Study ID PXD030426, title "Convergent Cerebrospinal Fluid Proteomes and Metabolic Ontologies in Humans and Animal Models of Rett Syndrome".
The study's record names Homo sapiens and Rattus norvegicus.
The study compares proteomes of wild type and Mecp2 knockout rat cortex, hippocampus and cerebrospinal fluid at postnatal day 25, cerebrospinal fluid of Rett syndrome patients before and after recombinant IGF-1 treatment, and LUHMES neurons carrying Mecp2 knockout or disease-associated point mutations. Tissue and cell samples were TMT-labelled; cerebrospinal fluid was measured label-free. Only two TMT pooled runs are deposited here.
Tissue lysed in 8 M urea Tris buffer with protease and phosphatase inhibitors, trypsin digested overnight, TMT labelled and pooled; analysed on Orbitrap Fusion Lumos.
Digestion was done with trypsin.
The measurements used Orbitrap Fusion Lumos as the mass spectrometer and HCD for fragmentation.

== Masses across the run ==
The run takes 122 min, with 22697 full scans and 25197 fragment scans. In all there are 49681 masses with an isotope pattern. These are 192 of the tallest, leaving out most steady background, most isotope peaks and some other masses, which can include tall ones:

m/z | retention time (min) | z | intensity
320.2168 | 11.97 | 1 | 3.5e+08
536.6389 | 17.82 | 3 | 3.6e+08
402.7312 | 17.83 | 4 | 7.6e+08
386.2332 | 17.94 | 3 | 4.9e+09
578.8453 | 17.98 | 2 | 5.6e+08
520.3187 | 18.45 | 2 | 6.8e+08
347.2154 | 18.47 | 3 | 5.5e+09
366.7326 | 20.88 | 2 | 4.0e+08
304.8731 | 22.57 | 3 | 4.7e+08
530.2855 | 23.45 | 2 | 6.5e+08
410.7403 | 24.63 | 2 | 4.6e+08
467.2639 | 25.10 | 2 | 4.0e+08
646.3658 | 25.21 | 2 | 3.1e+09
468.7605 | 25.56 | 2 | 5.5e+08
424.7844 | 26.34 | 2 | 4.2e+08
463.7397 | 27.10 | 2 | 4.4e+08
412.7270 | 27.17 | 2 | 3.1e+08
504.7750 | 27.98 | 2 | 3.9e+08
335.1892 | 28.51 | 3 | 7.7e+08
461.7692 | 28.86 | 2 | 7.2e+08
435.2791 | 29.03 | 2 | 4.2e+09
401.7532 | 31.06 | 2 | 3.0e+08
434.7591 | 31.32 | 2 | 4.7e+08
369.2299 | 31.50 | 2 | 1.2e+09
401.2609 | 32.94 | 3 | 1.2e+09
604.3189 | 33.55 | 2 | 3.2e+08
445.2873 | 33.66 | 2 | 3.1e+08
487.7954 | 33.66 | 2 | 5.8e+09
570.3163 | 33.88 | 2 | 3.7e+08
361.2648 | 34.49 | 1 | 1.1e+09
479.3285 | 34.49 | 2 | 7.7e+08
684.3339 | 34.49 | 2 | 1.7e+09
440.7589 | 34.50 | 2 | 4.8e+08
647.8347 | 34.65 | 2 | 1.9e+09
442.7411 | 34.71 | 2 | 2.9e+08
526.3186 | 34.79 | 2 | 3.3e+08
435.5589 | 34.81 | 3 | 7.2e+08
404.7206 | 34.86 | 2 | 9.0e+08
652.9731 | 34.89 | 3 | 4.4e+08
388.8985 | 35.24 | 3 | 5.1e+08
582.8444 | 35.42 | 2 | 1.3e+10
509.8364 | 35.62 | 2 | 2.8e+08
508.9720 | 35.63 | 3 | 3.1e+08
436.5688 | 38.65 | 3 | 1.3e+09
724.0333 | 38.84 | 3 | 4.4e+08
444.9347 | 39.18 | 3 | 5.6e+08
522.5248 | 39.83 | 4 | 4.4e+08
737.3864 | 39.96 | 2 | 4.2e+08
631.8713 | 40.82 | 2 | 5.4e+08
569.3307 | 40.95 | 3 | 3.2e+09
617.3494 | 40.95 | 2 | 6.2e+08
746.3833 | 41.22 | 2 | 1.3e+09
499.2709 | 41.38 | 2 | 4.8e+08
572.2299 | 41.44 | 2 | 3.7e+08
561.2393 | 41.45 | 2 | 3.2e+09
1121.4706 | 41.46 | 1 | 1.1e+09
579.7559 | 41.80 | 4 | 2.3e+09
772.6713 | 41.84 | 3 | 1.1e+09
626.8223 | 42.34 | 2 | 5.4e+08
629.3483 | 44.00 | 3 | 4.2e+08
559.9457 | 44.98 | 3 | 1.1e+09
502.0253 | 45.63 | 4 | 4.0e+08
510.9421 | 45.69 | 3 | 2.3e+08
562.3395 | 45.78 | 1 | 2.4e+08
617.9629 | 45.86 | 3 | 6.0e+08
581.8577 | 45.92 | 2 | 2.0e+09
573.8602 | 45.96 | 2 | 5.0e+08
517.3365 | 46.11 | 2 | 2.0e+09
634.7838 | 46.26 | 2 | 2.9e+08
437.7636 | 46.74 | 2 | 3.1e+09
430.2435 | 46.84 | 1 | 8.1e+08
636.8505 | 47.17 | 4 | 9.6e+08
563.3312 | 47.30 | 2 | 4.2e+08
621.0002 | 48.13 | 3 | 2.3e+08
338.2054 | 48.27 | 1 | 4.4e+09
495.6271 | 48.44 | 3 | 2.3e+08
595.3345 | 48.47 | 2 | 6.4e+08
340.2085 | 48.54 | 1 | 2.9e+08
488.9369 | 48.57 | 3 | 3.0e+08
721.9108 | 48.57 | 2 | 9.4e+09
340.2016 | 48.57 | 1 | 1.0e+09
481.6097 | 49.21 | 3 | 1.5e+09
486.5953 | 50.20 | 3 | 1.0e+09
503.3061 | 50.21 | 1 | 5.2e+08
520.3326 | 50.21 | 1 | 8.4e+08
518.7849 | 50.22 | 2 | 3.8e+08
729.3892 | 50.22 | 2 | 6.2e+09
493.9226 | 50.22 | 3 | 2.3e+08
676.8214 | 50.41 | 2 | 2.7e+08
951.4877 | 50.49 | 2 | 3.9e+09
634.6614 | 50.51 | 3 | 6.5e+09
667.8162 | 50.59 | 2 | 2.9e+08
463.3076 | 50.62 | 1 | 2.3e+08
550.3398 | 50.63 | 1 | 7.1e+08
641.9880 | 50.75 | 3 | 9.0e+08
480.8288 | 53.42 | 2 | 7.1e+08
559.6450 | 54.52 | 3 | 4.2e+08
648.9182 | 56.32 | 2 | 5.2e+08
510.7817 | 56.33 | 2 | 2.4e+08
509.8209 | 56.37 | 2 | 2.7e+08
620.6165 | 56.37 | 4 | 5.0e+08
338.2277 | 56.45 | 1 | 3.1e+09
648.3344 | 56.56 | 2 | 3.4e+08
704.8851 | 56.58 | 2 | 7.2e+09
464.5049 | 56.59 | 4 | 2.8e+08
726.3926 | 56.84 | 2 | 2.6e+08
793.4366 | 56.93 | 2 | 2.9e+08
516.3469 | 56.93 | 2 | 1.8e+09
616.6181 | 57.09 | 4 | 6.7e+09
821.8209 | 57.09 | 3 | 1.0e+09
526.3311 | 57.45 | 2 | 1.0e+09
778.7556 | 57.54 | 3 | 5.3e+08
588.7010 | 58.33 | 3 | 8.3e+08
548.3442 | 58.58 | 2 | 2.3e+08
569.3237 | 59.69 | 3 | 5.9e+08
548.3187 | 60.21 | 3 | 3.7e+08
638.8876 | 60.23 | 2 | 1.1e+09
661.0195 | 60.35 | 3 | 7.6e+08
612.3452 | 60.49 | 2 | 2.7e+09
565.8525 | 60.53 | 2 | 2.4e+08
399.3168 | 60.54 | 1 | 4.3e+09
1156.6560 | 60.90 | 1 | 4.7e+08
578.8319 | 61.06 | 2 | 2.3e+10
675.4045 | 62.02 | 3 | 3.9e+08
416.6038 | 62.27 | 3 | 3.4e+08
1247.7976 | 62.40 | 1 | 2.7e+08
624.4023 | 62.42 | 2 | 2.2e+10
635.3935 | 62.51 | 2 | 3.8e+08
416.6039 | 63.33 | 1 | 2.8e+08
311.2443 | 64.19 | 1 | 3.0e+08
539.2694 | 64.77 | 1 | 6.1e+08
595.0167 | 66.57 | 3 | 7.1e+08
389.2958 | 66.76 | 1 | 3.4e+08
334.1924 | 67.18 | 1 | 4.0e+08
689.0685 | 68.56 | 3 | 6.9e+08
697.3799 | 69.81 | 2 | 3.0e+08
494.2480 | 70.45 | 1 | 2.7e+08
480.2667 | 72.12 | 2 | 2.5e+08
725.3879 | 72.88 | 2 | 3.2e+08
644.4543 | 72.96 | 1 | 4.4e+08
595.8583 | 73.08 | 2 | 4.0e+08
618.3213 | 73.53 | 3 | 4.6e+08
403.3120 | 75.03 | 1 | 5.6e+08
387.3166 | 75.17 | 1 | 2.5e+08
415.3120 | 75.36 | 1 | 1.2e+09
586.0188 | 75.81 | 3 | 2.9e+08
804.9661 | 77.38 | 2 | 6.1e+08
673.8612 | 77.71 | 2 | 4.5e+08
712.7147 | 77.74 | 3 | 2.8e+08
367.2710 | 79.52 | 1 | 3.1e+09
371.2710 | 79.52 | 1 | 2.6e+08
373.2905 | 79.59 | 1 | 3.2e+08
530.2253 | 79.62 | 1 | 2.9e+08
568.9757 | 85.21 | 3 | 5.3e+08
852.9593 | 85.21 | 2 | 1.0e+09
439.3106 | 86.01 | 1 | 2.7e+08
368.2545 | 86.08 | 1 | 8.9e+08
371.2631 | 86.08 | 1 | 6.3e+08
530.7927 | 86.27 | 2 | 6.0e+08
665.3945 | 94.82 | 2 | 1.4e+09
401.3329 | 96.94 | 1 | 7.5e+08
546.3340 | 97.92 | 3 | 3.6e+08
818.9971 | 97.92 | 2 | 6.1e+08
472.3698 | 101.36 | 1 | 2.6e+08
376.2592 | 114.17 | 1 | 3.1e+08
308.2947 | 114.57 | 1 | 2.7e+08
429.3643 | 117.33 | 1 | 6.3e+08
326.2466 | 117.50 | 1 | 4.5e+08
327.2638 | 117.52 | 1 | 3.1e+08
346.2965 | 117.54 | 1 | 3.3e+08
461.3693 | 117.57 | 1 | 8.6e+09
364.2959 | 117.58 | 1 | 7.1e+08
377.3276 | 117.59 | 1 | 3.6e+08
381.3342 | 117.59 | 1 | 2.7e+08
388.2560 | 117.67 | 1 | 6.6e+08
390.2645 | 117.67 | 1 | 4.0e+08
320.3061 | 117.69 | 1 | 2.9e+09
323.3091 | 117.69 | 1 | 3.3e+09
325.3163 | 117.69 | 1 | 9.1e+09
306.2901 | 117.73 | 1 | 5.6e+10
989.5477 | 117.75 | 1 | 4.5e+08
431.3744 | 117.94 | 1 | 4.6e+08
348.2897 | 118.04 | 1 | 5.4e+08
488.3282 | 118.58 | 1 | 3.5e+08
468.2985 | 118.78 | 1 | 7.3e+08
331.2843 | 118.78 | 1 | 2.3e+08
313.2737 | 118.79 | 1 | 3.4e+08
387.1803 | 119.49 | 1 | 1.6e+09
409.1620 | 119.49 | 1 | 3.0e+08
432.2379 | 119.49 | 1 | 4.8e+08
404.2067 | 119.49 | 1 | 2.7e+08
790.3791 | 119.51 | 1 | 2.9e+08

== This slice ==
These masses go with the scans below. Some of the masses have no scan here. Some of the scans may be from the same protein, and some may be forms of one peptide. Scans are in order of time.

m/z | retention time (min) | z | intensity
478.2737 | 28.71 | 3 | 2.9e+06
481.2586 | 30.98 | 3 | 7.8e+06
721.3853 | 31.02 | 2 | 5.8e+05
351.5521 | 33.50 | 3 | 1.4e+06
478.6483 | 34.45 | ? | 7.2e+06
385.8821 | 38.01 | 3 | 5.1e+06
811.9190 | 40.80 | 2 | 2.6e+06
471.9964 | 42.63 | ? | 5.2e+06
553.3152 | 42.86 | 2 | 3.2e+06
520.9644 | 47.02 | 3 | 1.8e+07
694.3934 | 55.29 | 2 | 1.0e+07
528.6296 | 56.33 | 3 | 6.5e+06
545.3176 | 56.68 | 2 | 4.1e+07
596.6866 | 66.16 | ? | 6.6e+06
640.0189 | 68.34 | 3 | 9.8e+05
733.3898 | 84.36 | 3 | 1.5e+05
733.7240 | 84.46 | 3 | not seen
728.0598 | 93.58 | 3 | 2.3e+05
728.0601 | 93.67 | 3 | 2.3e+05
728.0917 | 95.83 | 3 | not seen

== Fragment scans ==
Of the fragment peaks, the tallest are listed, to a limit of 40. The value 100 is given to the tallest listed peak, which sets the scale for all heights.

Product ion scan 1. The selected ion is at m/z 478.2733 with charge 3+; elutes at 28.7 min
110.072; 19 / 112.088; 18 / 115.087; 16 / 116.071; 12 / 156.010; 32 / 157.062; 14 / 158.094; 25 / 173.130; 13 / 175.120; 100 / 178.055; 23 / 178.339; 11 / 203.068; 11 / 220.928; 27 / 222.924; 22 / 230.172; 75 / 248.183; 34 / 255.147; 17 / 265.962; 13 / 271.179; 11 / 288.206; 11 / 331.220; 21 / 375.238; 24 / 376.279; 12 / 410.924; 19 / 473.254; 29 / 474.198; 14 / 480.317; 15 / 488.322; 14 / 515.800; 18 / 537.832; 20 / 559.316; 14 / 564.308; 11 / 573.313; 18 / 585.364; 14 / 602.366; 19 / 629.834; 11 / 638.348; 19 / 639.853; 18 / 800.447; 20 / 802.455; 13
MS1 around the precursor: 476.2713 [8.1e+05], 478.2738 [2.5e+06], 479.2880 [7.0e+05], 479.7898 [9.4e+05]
Marked peaks: 175.12 [y1 +R]; 288.21 [y2 +L]; 375.24 [y3 +S]; 488.32 [y4 +L]; 602.37 [y5 +N]; 480.32 [y6 2+ +K(tmt)]; 537.83 [y7 2+ +D]; 410.92 [y8 3+ +R]; 203.07 [b2 +SD]; 474.20 [b4 +RD]; 473.25 [b6 2+ +K(tmt)N]; 573.31 [b8 2+ +LS]; 158.09 [y1-NH3]; 271.18 [y2-NH3]; 564.31 [b8-H2O 2+]; 112.09 [Imm-R-NH3]; 230.17 [intact tag]
ID: SDRDK(tmt)NLSLR
Certainty: firm, 99%
Protein: Cadherin-2 (CDH2, P19022, Homo sapiens)

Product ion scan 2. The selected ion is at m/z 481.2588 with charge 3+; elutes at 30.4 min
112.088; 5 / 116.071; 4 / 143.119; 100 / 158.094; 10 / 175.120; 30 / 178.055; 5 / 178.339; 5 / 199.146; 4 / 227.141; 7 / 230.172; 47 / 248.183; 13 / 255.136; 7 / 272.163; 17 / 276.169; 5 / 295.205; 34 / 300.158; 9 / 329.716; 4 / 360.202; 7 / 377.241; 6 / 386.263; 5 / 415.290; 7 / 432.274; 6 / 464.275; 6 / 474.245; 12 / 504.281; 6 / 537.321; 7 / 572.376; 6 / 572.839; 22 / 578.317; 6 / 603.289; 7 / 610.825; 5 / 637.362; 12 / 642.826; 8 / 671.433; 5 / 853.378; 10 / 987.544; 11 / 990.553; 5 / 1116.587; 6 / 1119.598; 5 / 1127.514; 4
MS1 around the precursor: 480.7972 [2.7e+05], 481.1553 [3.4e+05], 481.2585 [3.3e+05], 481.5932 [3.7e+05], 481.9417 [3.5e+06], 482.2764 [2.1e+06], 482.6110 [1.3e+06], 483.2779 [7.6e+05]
Marked peaks: 175.12 [y1 +R]; 295.21 [y3 2+ +GK(tmt)]; 377.24 [b1 +(tmt)-F]; 464.28 [b2 +S]; 578.32 [b3 +N]; 853.38 [b5 +C(cam)N(deam)]; 158.09 [y1-NH3]; 572.38 [y3-NH3]; 112.09 [Imm-R-NH3]; 230.17 [intact tag]
ID: (tmt)-FSNC(cam)N(deam)GK(tmt)R
Certainty: firm, 99%
Protein: Cadherin-2 (CDH2, P19022, Homo sapiens)

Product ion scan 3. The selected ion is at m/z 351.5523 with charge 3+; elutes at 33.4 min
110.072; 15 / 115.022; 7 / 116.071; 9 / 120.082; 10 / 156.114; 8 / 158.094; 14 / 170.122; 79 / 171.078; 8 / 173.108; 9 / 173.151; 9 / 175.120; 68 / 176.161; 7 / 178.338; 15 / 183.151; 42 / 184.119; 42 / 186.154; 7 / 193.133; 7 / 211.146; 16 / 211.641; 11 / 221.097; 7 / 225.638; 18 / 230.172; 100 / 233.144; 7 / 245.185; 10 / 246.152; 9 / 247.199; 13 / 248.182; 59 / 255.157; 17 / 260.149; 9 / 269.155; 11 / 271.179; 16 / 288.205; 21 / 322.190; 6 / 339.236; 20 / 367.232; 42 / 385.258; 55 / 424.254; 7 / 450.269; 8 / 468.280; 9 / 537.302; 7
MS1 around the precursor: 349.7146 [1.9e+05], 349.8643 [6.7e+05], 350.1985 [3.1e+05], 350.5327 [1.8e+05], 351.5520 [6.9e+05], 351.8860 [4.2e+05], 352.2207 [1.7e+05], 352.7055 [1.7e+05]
Marked peaks: 175.12 [y1 +R]; 288.21 [y2 +I]; 385.26 [y3 +P]; 193.13 [y3 2+]; 367.23 [b1 +(tmt)-H]; 184.12 [b1 2+]; 468.28 [b2 +T]; 158.09 [y1-NH3]; 271.18 [y2-NH3]; 450.27 [b2-H2O]; 225.64 [b2-H2O 2+]; 537.30 [b3-H2O]; 269.16 [b3-H2O 2+]; 339.24 [a1]; 183.15 [int(LP-CO)]; 211.15 [int(LP)]; 110.07 [Imm-H]; 230.17 [intact tag]
ID: (tmt)-HTSLPIR
Certainty: good, 95%
Protein: VPS10 domain-containing receptor SorCS1 (SORCS1, Q8WY21, Homo sapiens)

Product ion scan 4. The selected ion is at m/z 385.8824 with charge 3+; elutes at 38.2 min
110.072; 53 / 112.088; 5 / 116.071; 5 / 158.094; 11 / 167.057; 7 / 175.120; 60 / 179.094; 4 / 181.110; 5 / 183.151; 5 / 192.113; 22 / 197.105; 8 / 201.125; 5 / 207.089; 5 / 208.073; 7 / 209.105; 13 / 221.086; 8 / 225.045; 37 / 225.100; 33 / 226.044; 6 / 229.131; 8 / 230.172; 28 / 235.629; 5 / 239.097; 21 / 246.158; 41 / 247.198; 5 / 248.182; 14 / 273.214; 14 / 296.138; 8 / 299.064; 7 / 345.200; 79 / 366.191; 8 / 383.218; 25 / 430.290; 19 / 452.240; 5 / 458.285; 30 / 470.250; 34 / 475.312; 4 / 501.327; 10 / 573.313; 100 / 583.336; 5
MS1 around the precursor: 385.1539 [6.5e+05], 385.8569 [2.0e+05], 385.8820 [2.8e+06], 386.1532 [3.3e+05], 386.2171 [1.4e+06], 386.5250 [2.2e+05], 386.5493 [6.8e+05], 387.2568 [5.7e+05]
Marked peaks: 175.12 [y1 +R]; 246.16 [y2 +A]; 383.22 [y3 +H]; 192.11 [y3 2+]; 470.25 [y4 +S]; 235.63 [y4 2+]; 583.34 [y5 +L]; 345.20 [b1 +(tmt)-D]; 458.29 [b2 +L]; 573.31 [b3 +D]; 158.09 [y1-NH3]; 229.13 [y2-NH3]; 366.19 [y3-NH3]; 452.24 [y4-H2O]; 430.29 [a2]; 181.11 [int(HA-CO)]; 197.11 [int(SH-CO)]; 201.13 [int(LS)]; 207.09 [int(SH-H2O)]; 209.11 [int(HA)]; 225.10 [int(SH)]; 296.14 [int(SHA)]; 110.07 [Imm-H]; 112.09 [Imm-R-NH3]; 230.17 [intact tag]
ID: (tmt)-DLDLSHAR
Certainty: firm, 99%
Protein: Reelin (RELN, P78509, Homo sapiens)

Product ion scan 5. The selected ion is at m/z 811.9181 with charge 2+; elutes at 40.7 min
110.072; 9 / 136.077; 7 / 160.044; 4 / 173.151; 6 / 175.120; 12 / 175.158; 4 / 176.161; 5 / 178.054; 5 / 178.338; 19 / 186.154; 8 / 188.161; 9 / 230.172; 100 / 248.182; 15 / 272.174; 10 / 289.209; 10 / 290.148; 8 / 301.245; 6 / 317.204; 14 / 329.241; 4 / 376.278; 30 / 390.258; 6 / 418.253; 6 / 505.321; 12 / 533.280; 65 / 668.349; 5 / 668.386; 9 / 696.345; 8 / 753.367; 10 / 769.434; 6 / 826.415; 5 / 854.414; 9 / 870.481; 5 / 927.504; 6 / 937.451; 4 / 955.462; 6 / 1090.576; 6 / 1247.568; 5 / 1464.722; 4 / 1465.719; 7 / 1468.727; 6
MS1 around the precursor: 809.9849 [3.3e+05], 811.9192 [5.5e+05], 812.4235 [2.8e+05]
Marked peaks: 376.28 [y1 +K(tmt)]; 505.32 [y2 +E]; 668.39 [y3 +Y]; 769.43 [y4 +T]; 870.48 [y5 +T]; 927.50 [y6 +G]; 1090.58 [y7 +Y]; 317.20 [b1 +(tmt)-S]; 418.25 [b2 +T]; 533.28 [b3 +D]; 696.35 [b4 +Y]; 753.37 [b5 +G]; 854.41 [b6 +T]; 955.46 [b7 +T]; 1247.57 [b9 +YE]; 937.45 [b7-H2O]; 289.21 [a1]; 390.26 [a2]; 668.35 [a4]; 826.42 [a6]; 136.08 [Imm-Y]; 230.17 [intact tag]
ID: (tmt)-STDYGTTYEK(tmt)
Certainty: firm, 99%
Protein: VPS10 domain-containing receptor SorCS1 (SORCS1, Q8WY21, Homo sapiens) (or a close relative)

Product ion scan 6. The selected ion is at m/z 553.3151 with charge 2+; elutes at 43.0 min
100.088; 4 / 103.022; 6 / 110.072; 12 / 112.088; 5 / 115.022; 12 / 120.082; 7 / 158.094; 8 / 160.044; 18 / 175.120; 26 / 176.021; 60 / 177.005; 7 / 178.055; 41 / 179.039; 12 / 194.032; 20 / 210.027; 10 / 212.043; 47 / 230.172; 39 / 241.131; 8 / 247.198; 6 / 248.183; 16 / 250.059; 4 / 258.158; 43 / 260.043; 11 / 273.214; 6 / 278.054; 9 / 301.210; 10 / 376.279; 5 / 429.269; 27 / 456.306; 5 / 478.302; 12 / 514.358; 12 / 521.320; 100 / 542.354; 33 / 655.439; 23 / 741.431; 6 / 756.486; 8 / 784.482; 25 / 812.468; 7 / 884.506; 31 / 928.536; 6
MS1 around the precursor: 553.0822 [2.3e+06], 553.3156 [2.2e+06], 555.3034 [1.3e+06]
Marked peaks: 175.12 [y1 +R]; 301.21 [b1 +(tmt)-A]; 429.27 [b2 +Q]; 542.35 [b3 +I]; 655.44 [b4 +L]; 784.48 [b5 +E]; 158.09 [y1-NH3]; 258.16 [y2-CH4SO]; 741.43 [y6-CH4SO]; 273.21 [a1]; 514.36 [a3]; 756.49 [a5]; 521.32 [precursor-CH4SO 2+]; 112.09 [Imm-R-NH3]; 230.17 [intact tag]
ID: (tmt)-AQILEM(ox)R
Certainty: tentative, 50%
Other contenders: (tmt)-AQLLEM(ox)R [tentative, 50%]
Leucine and isoleucine cannot be told apart here.
Protein: Kinesin-like protein KIF13B (KIF13B, Q9NQT8, Homo sapiens) (or a close relative)

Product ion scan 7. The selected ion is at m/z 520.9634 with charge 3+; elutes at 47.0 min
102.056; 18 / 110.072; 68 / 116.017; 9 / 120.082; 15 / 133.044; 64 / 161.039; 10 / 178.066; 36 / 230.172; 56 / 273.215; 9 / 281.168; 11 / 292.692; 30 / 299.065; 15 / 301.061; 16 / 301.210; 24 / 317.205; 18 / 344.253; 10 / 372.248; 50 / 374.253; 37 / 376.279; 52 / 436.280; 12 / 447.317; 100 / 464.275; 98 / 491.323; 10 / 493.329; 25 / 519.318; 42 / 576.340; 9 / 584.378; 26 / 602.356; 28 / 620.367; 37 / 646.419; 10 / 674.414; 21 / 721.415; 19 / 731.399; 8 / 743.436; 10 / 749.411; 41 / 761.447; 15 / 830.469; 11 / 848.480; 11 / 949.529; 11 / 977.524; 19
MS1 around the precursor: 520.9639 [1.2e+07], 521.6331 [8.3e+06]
Marked peaks: 376.28 [y1 +K(tmt)]; 447.32 [y2 +A]; 584.38 [y3 +H]; 292.69 [y3 2+]; 317.21 [b1 +(tmt)-S]; 464.28 [b2 +F]; 674.41 [b4 +PL]; 761.45 [b5 +S]; 848.48 [b6 +S]; 977.52 [b7 +E]; 743.44 [b5-H2O]; 830.47 [b6-H2O]; 436.28 [a2]; 646.42 [a4]; 949.53 [a7]; 102.06 [Imm-E]; 110.07 [Imm-H]; 120.08 [Imm-F]; 230.17 [intact tag]
ID: (tmt)-SFPLSSEHAK(tmt)
Certainty: firm, 99%
Protein: Cadherin-2 (CDH2, P19022, Homo sapiens)

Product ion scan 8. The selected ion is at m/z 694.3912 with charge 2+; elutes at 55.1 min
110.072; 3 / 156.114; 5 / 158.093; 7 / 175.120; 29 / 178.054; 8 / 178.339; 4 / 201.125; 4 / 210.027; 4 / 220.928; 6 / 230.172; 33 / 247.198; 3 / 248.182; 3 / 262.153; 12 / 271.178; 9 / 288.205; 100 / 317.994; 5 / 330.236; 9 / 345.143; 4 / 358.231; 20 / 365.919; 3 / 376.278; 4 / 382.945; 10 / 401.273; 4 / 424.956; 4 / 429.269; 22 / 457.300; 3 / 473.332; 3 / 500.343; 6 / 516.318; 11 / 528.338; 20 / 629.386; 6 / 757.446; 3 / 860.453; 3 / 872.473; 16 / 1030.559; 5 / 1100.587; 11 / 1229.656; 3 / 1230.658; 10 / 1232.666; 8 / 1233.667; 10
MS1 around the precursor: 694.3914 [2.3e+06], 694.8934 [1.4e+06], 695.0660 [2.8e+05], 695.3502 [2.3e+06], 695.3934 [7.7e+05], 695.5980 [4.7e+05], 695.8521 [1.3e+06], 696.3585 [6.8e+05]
Marked peaks: 175.12 [y1 +R]; 288.21 [y2 +L]; 516.32 [y4 +LD]; 860.45 [y7 +TQD]; 1030.56 [y9 +AV]; 358.23 [b1 +(tmt)-Q]; 429.27 [b2 +A]; 528.34 [b3 +V]; 629.39 [b4 +T]; 757.45 [b5 +Q]; 872.47 [b6 +D]; 1100.59 [b8 +LD]; 158.09 [y1-NH3]; 271.18 [y2-NH3]; 330.24 [a1]; 401.27 [a2]; 500.34 [a3]; 201.13 [int(VT)]; 345.14 [int(TQD)]; 230.17 [intact tag]
ID: (tmt)-QAVTQDLDLR
Certainty: firm, 99%
Protein: Reelin (RELN, P78509, Homo sapiens)

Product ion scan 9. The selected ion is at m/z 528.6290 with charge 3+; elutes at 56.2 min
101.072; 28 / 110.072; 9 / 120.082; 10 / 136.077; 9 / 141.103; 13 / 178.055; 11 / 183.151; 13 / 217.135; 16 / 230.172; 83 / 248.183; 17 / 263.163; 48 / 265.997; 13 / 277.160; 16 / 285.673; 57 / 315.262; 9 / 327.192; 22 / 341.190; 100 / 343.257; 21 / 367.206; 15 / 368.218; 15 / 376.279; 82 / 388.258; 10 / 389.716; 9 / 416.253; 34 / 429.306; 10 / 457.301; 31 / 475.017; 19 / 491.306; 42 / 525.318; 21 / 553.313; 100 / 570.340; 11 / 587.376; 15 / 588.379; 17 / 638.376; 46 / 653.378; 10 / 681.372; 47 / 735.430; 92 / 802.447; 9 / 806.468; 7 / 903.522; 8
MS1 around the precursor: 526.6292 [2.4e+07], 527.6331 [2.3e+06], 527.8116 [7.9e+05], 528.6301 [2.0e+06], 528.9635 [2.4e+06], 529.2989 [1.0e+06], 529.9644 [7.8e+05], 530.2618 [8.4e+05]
Marked peaks: 376.28 [y1 +K(tmt)]; 491.31 [y2 +D]; 638.38 [y3 +F]; 735.43 [y4 +P]; 368.22 [y4 2+]; 806.47 [y5 +A]; 903.52 [y6 +P]; 416.25 [b1 +(tmt)-W]; 553.31 [b2 +H]; 277.16 [b2 2+]; 681.37 [b3 +Q]; 341.19 [b3 2+]; 389.72 [b4 2+ +P]; 388.26 [a1]; 525.32 [a2]; 653.38 [a3]; 101.07 [Imm-Q]; 110.07 [Imm-H]; 120.08 [Imm-F]; 230.17 [intact tag]
ID: (tmt)-WHQPAPFDK(tmt)
Certainty: firm, 99%
Protein: Reelin (RELN, P78509, Homo sapiens)

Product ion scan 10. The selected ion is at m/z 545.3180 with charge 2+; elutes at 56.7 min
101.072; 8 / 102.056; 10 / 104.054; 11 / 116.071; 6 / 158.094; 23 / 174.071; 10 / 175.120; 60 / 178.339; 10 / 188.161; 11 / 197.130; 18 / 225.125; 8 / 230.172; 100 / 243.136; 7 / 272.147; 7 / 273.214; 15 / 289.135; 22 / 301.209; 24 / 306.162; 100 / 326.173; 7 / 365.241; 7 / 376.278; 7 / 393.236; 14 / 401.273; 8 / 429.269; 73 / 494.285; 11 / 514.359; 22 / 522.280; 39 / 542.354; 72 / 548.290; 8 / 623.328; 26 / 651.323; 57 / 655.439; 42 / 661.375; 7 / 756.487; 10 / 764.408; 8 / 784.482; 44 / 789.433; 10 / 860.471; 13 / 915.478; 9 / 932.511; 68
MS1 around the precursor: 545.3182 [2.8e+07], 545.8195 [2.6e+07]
Marked peaks: 175.12 [y1 +R]; 306.16 [y2 +M]; 548.29 [y4 +LE]; 661.38 [y5 +I]; 789.43 [y6 +Q]; 301.21 [b1 +(tmt)-A]; 429.27 [b2 +Q]; 542.35 [b3 +I]; 655.44 [b4 +L]; 784.48 [b5 +E]; 158.09 [y1-NH3]; 289.14 [y2-NH3]; 273.21 [a1]; 401.27 [a2]; 514.36 [a3]; 756.49 [a5]; 225.13 [int(LE-H2O)]; 243.14 [int(LE)]; 101.07 [Imm-Q]; 102.06 [Imm-E]; 104.05 [Imm-M]; 230.17 [intact tag]
ID: (tmt)-AQILEMR
Certainty: tentative, 50%
Other contenders: (tmt)-AQLLEMR [tentative, 50%]
Leucine and isoleucine cannot be told apart here.
Protein: Kinesin-like protein KIF13B (KIF13B, Q9NQT8, Homo sapiens) (or a close relative)

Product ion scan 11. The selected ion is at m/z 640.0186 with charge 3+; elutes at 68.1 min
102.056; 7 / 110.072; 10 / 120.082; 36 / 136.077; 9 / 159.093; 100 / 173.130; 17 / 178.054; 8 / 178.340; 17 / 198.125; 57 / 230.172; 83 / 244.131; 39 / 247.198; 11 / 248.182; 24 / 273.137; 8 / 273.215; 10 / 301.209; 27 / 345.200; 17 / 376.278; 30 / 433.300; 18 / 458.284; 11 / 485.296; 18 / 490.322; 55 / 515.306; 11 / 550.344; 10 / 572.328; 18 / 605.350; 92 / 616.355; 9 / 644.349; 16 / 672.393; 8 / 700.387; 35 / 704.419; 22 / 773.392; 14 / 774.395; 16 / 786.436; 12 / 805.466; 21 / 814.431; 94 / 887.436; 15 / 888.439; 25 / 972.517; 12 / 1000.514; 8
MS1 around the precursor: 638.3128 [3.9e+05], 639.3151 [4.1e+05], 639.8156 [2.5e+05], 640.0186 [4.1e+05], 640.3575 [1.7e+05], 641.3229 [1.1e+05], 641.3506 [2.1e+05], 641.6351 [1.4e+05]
Marked peaks: 376.28 [y1 +K(tmt)]; 433.30 [y2 +G]; 490.32 [y3 +G]; 605.35 [y4 +N(deam)]; 704.42 [y5 +V]; 805.47 [y6 +T]; 301.21 [b1 +(tmt)-A]; 485.30 [b3 +PS]; 572.33 [b4 +S]; 700.39 [b5 +Q]; 814.43 [b6 +N]; 1000.51 [b7 +W]; 273.22 [a1]; 672.39 [a5]; 786.44 [a6]; 972.52 [a7]; 159.09 [Imm-W]; 230.17 [intact tag]
ID: (tmt)-APSSQNWLTVN(deam)GGK(tmt)
Certainty: firm, 99%
Protein: Reelin (RELN, P78509, Homo sapiens)

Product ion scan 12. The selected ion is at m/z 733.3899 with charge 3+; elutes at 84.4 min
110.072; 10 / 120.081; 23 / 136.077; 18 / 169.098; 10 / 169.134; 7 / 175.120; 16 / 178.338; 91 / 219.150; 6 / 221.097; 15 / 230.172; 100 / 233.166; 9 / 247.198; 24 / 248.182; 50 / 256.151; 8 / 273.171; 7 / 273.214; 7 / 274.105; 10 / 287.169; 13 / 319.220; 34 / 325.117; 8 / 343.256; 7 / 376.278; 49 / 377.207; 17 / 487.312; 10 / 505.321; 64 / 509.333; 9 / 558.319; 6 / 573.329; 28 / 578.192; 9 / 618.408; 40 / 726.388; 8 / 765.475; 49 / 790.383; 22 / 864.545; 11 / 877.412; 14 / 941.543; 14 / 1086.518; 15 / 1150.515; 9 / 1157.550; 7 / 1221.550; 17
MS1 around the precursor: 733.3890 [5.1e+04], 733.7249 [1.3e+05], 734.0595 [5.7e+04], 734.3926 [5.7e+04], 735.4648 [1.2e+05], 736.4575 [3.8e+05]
Marked peaks: 376.28 [y1 +K(tmt)]; 505.32 [y2 +E]; 618.41 [y3 +I]; 765.48 [y4 +F]; 864.55 [y5 +V]; 377.21 [b1 +(tmt)-M(ox)]; 573.33 [b3 +PV]; 790.38 [b5 +C(cam)G]; 877.41 [b6 +S]; 1150.52 [b9 +TGD]; 1221.55 [b10 +A]; 487.31 [y2-H2O]; 509.33 [b3-CH4SO]; 726.39 [b5-CH4SO]; 1086.52 [b9-CH4SO]; 1157.55 [b10-CH4SO]; 274.11 [int(TGD)]; 120.08 [Imm-F]; 230.17 [intact tag]
ID: (tmt)-M(ox)PVC(cam)GSTGDALVFIEK(tmt)
Certainty: firm, 99%
Protein: Reelin (RELN, P78509, Homo sapiens)

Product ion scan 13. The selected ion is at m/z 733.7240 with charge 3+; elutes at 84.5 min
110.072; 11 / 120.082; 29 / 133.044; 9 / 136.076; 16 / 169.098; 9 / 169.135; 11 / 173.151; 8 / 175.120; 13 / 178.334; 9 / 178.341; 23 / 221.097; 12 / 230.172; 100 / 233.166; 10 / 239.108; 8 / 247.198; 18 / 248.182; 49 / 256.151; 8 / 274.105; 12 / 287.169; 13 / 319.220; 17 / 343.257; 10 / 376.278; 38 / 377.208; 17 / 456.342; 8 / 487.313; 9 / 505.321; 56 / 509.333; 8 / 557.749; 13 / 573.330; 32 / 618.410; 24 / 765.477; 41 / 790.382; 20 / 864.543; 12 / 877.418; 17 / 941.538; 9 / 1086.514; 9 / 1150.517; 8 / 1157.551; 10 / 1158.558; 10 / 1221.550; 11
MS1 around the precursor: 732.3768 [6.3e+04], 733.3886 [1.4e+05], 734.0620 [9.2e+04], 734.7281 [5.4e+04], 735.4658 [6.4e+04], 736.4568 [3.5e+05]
Marked peaks: 376.28 [y1 +K(tmt)]; 505.32 [y2 +E]; 618.41 [y3 +I]; 765.48 [y4 +F]; 864.54 [y5 +V]; 377.21 [b1 +(tmt)-M(ox)]; 573.33 [b3 +PV]; 790.38 [b5 +C(cam)G]; 877.42 [b6 +S]; 1150.52 [b9 +TGD]; 1221.55 [b10 +A]; 487.31 [y2-H2O]; 509.33 [b3-CH4SO]; 1086.51 [b9-CH4SO]; 1157.55 [b10-CH4SO]; 274.11 [int(TGD)]; 120.08 [Imm-F]; 133.04 [Imm-C(cam)]; 230.17 [intact tag]; 1158.56 [b10-CH4SO M+1]
ID: (tmt)-M(ox)PVC(cam)GSTGDALVFIEK(tmt) picked at isotope +1
Certainty: firm, 98%
Protein: Reelin (RELN, P78509, Homo sapiens)

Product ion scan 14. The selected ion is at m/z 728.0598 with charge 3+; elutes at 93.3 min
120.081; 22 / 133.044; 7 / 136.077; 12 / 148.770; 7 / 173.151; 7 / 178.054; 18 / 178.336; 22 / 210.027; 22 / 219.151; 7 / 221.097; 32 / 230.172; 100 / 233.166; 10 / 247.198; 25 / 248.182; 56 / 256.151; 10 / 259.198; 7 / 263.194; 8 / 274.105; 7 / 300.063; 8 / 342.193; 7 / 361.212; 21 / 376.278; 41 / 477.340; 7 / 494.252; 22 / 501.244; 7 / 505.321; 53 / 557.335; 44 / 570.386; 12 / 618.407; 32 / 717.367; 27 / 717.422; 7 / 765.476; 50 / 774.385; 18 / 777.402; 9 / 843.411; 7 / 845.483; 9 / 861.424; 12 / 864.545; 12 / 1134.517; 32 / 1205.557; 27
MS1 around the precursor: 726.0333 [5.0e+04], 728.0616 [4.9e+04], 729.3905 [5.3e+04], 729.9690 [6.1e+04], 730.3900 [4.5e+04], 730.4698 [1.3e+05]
Compared with scan 12, this peptide measures about 15.99 Da lighter. Recurring here: scan 12's y1, y2, y3, y4 and y5. Shifted by that mass: that scan's b1 to 361.21, b3 to 557.34, b5 to 774.39, b6 to 861.42, b9 to 1134.52.
Marked peaks: 376.28 [y1 +K(tmt)]; 505.32 [y2 +E]; 618.41 [y3 +I]; 765.48 [y4 +F]; 864.55 [y5 +V]; 361.21 [b1 +(tmt)-M]; 557.34 [b3 +PV]; 717.37 [b4 +C(cam)]; 774.39 [b5 +G]; 861.42 [b6 +S]; 1134.52 [b9 +TGD]; 1205.56 [b10 +A]; 843.41 [b6-H2O]; 274.11 [int(TGD)]; 120.08 [Imm-F]; 133.04 [Imm-C(cam)]; 230.17 [intact tag]
ID: (tmt)-MPVC(cam)GSTGDALVFIEK(tmt)
Certainty: firm, 99%
Protein: Reelin (RELN, P78509, Homo sapiens)

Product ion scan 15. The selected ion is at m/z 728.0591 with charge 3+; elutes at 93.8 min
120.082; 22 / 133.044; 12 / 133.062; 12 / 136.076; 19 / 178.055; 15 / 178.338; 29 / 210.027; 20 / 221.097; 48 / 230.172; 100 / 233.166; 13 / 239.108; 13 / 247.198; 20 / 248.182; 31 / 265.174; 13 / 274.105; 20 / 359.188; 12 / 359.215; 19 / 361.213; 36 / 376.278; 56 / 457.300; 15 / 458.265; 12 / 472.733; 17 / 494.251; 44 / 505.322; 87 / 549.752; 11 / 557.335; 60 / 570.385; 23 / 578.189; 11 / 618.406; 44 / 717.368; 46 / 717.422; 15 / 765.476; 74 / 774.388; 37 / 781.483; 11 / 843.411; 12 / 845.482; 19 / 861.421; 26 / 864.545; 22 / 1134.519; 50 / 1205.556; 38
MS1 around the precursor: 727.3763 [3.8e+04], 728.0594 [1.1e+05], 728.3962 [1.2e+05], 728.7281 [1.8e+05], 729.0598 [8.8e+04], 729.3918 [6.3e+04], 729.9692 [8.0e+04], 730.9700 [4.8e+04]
Same precursor as scan 14 and at about the same time. The peaks in common include scan 14's b6, b9, b10, y1, y2, y3, y4 and y5.
Marked peaks: 376.28 [y1 +K(tmt)]; 505.32 [y2 +E]; 618.41 [y3 +I]; 765.48 [y4 +F]; 864.55 [y5 +V]; 361.21 [b1 +(tmt)-M]; 458.27 [b2 +P]; 557.34 [b3 +V]; 717.37 [b4 +C(cam)]; 774.39 [b5 +G]; 861.42 [b6 +S]; 1134.52 [b9 +TGD]; 1205.56 [b10 +A]; 843.41 [b6-H2O]; 274.11 [int(TGD)]; 120.08 [Imm-F]; 133.04 [Imm-C(cam)]; 230.17 [intact tag]
ID: (tmt)-MPVC(cam)GSTGDALVFIEK(tmt)
Certainty: firm, 99%
Protein: Reelin (RELN, P78509, Homo sapiens)

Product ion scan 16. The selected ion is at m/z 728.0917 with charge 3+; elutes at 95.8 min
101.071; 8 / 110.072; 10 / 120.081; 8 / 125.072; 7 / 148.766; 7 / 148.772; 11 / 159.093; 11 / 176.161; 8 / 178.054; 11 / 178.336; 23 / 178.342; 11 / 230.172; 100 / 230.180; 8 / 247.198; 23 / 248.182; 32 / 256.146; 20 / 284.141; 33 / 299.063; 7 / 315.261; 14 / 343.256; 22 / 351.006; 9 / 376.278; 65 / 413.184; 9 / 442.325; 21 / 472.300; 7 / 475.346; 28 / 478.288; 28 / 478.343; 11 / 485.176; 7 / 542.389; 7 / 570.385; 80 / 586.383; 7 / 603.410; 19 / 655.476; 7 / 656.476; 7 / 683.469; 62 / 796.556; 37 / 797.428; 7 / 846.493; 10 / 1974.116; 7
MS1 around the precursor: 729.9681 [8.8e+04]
Marked peaks: 376.28 [y1 +K(tmt)]; 475.35 [y2 +V]; 603.41 [y3 +Q]; 846.49 [y5 +NE]; 343.26 [b1 +(tmt)-I]; 442.33 [b2 +V]; 570.39 [b3 +Q]; 683.47 [b4 +I]; 796.56 [b5 +L]; 586.38 [y3-NH3]; 315.26 [a1]; 542.39 [a3]; 655.48 [a4]; 256.15 [int(PW-CO)]; 284.14 [int(PW)]; 413.18 [int(PWE)]; 101.07 [Imm-Q]; 159.09 [Imm-W]; 230.17 [intact tag]
ID: (tmt)-IVQILPWEQNEQVK(tmt)
Certainty: firm, 99%
Protein: Apolipoprotein B-100 (APOB, P04114, Homo sapiens)

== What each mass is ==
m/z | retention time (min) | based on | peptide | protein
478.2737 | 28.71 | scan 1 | SDRDK(tmt)NLSLR | CDH2
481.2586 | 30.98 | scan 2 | (tmt)-FSNC(cam)N(deam)GK(tmt)R | CDH2
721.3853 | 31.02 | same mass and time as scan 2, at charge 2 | (tmt)-FSNC(cam)N(deam)GK(tmt)R | CDH2
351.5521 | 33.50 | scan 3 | (tmt)-HTSLPIR | SORCS1
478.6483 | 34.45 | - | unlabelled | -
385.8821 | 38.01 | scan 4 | (tmt)-DLDLSHAR | RELN
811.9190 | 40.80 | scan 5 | (tmt)-STDYGTTYEK(tmt) | SORCS1 (or a close relative)
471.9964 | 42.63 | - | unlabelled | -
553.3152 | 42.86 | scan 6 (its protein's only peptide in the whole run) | (tmt)-AQILEM(ox)R (I or L uncertain) | KIF13B (or a close relative) (rests on one peptide)
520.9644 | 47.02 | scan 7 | (tmt)-SFPLSSEHAK(tmt) | CDH2
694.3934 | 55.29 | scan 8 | (tmt)-QAVTQDLDLR | RELN
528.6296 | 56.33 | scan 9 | (tmt)-WHQPAPFDK(tmt) | RELN
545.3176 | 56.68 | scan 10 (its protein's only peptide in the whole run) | (tmt)-AQILEMR (I or L uncertain) | KIF13B (or a close relative) (rests on one peptide)
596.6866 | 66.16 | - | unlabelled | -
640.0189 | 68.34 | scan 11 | (tmt)-APSSQNWLTVN(deam)GGK(tmt) | RELN
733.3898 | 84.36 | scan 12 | (tmt)-M(ox)PVC(cam)GSTGDALVFIEK(tmt) | RELN
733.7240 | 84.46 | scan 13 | (tmt)-M(ox)PVC(cam)GSTGDALVFIEK(tmt) picked at isotope +1 | RELN
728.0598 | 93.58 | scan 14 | (tmt)-MPVC(cam)GSTGDALVFIEK(tmt) | RELN
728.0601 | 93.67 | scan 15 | (tmt)-MPVC(cam)GSTGDALVFIEK(tmt) | RELN
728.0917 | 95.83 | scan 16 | (tmt)-IVQILPWEQNEQVK(tmt) | APOB

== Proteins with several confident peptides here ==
- Scans 1, 2 and 7: 3 peptides of Cadherin-2 (CDH2, P19022, Homo sapiens). These scans cover residues 60-67, 92-101 and 185-194 of its 906 residues.
- Scans 3 and 5: 2 peptides of VPS10 domain-containing receptor SorCS1 (SORCS1, Q8WY21, Homo sapiens). These scans cover residues 210-219 and 602-608 of its 1168 residues. 1 of the peptides could also come from a close relative.
- Scans 4, 8, 9, 11, 12, 13, 14 and 15: 5 peptides of Reelin (RELN, P78509, Homo sapiens). These scans cover residues 2217-2224, 2344-2359, 2458-2466, 2525-2538 and 2936-2945 of its 3460 residues.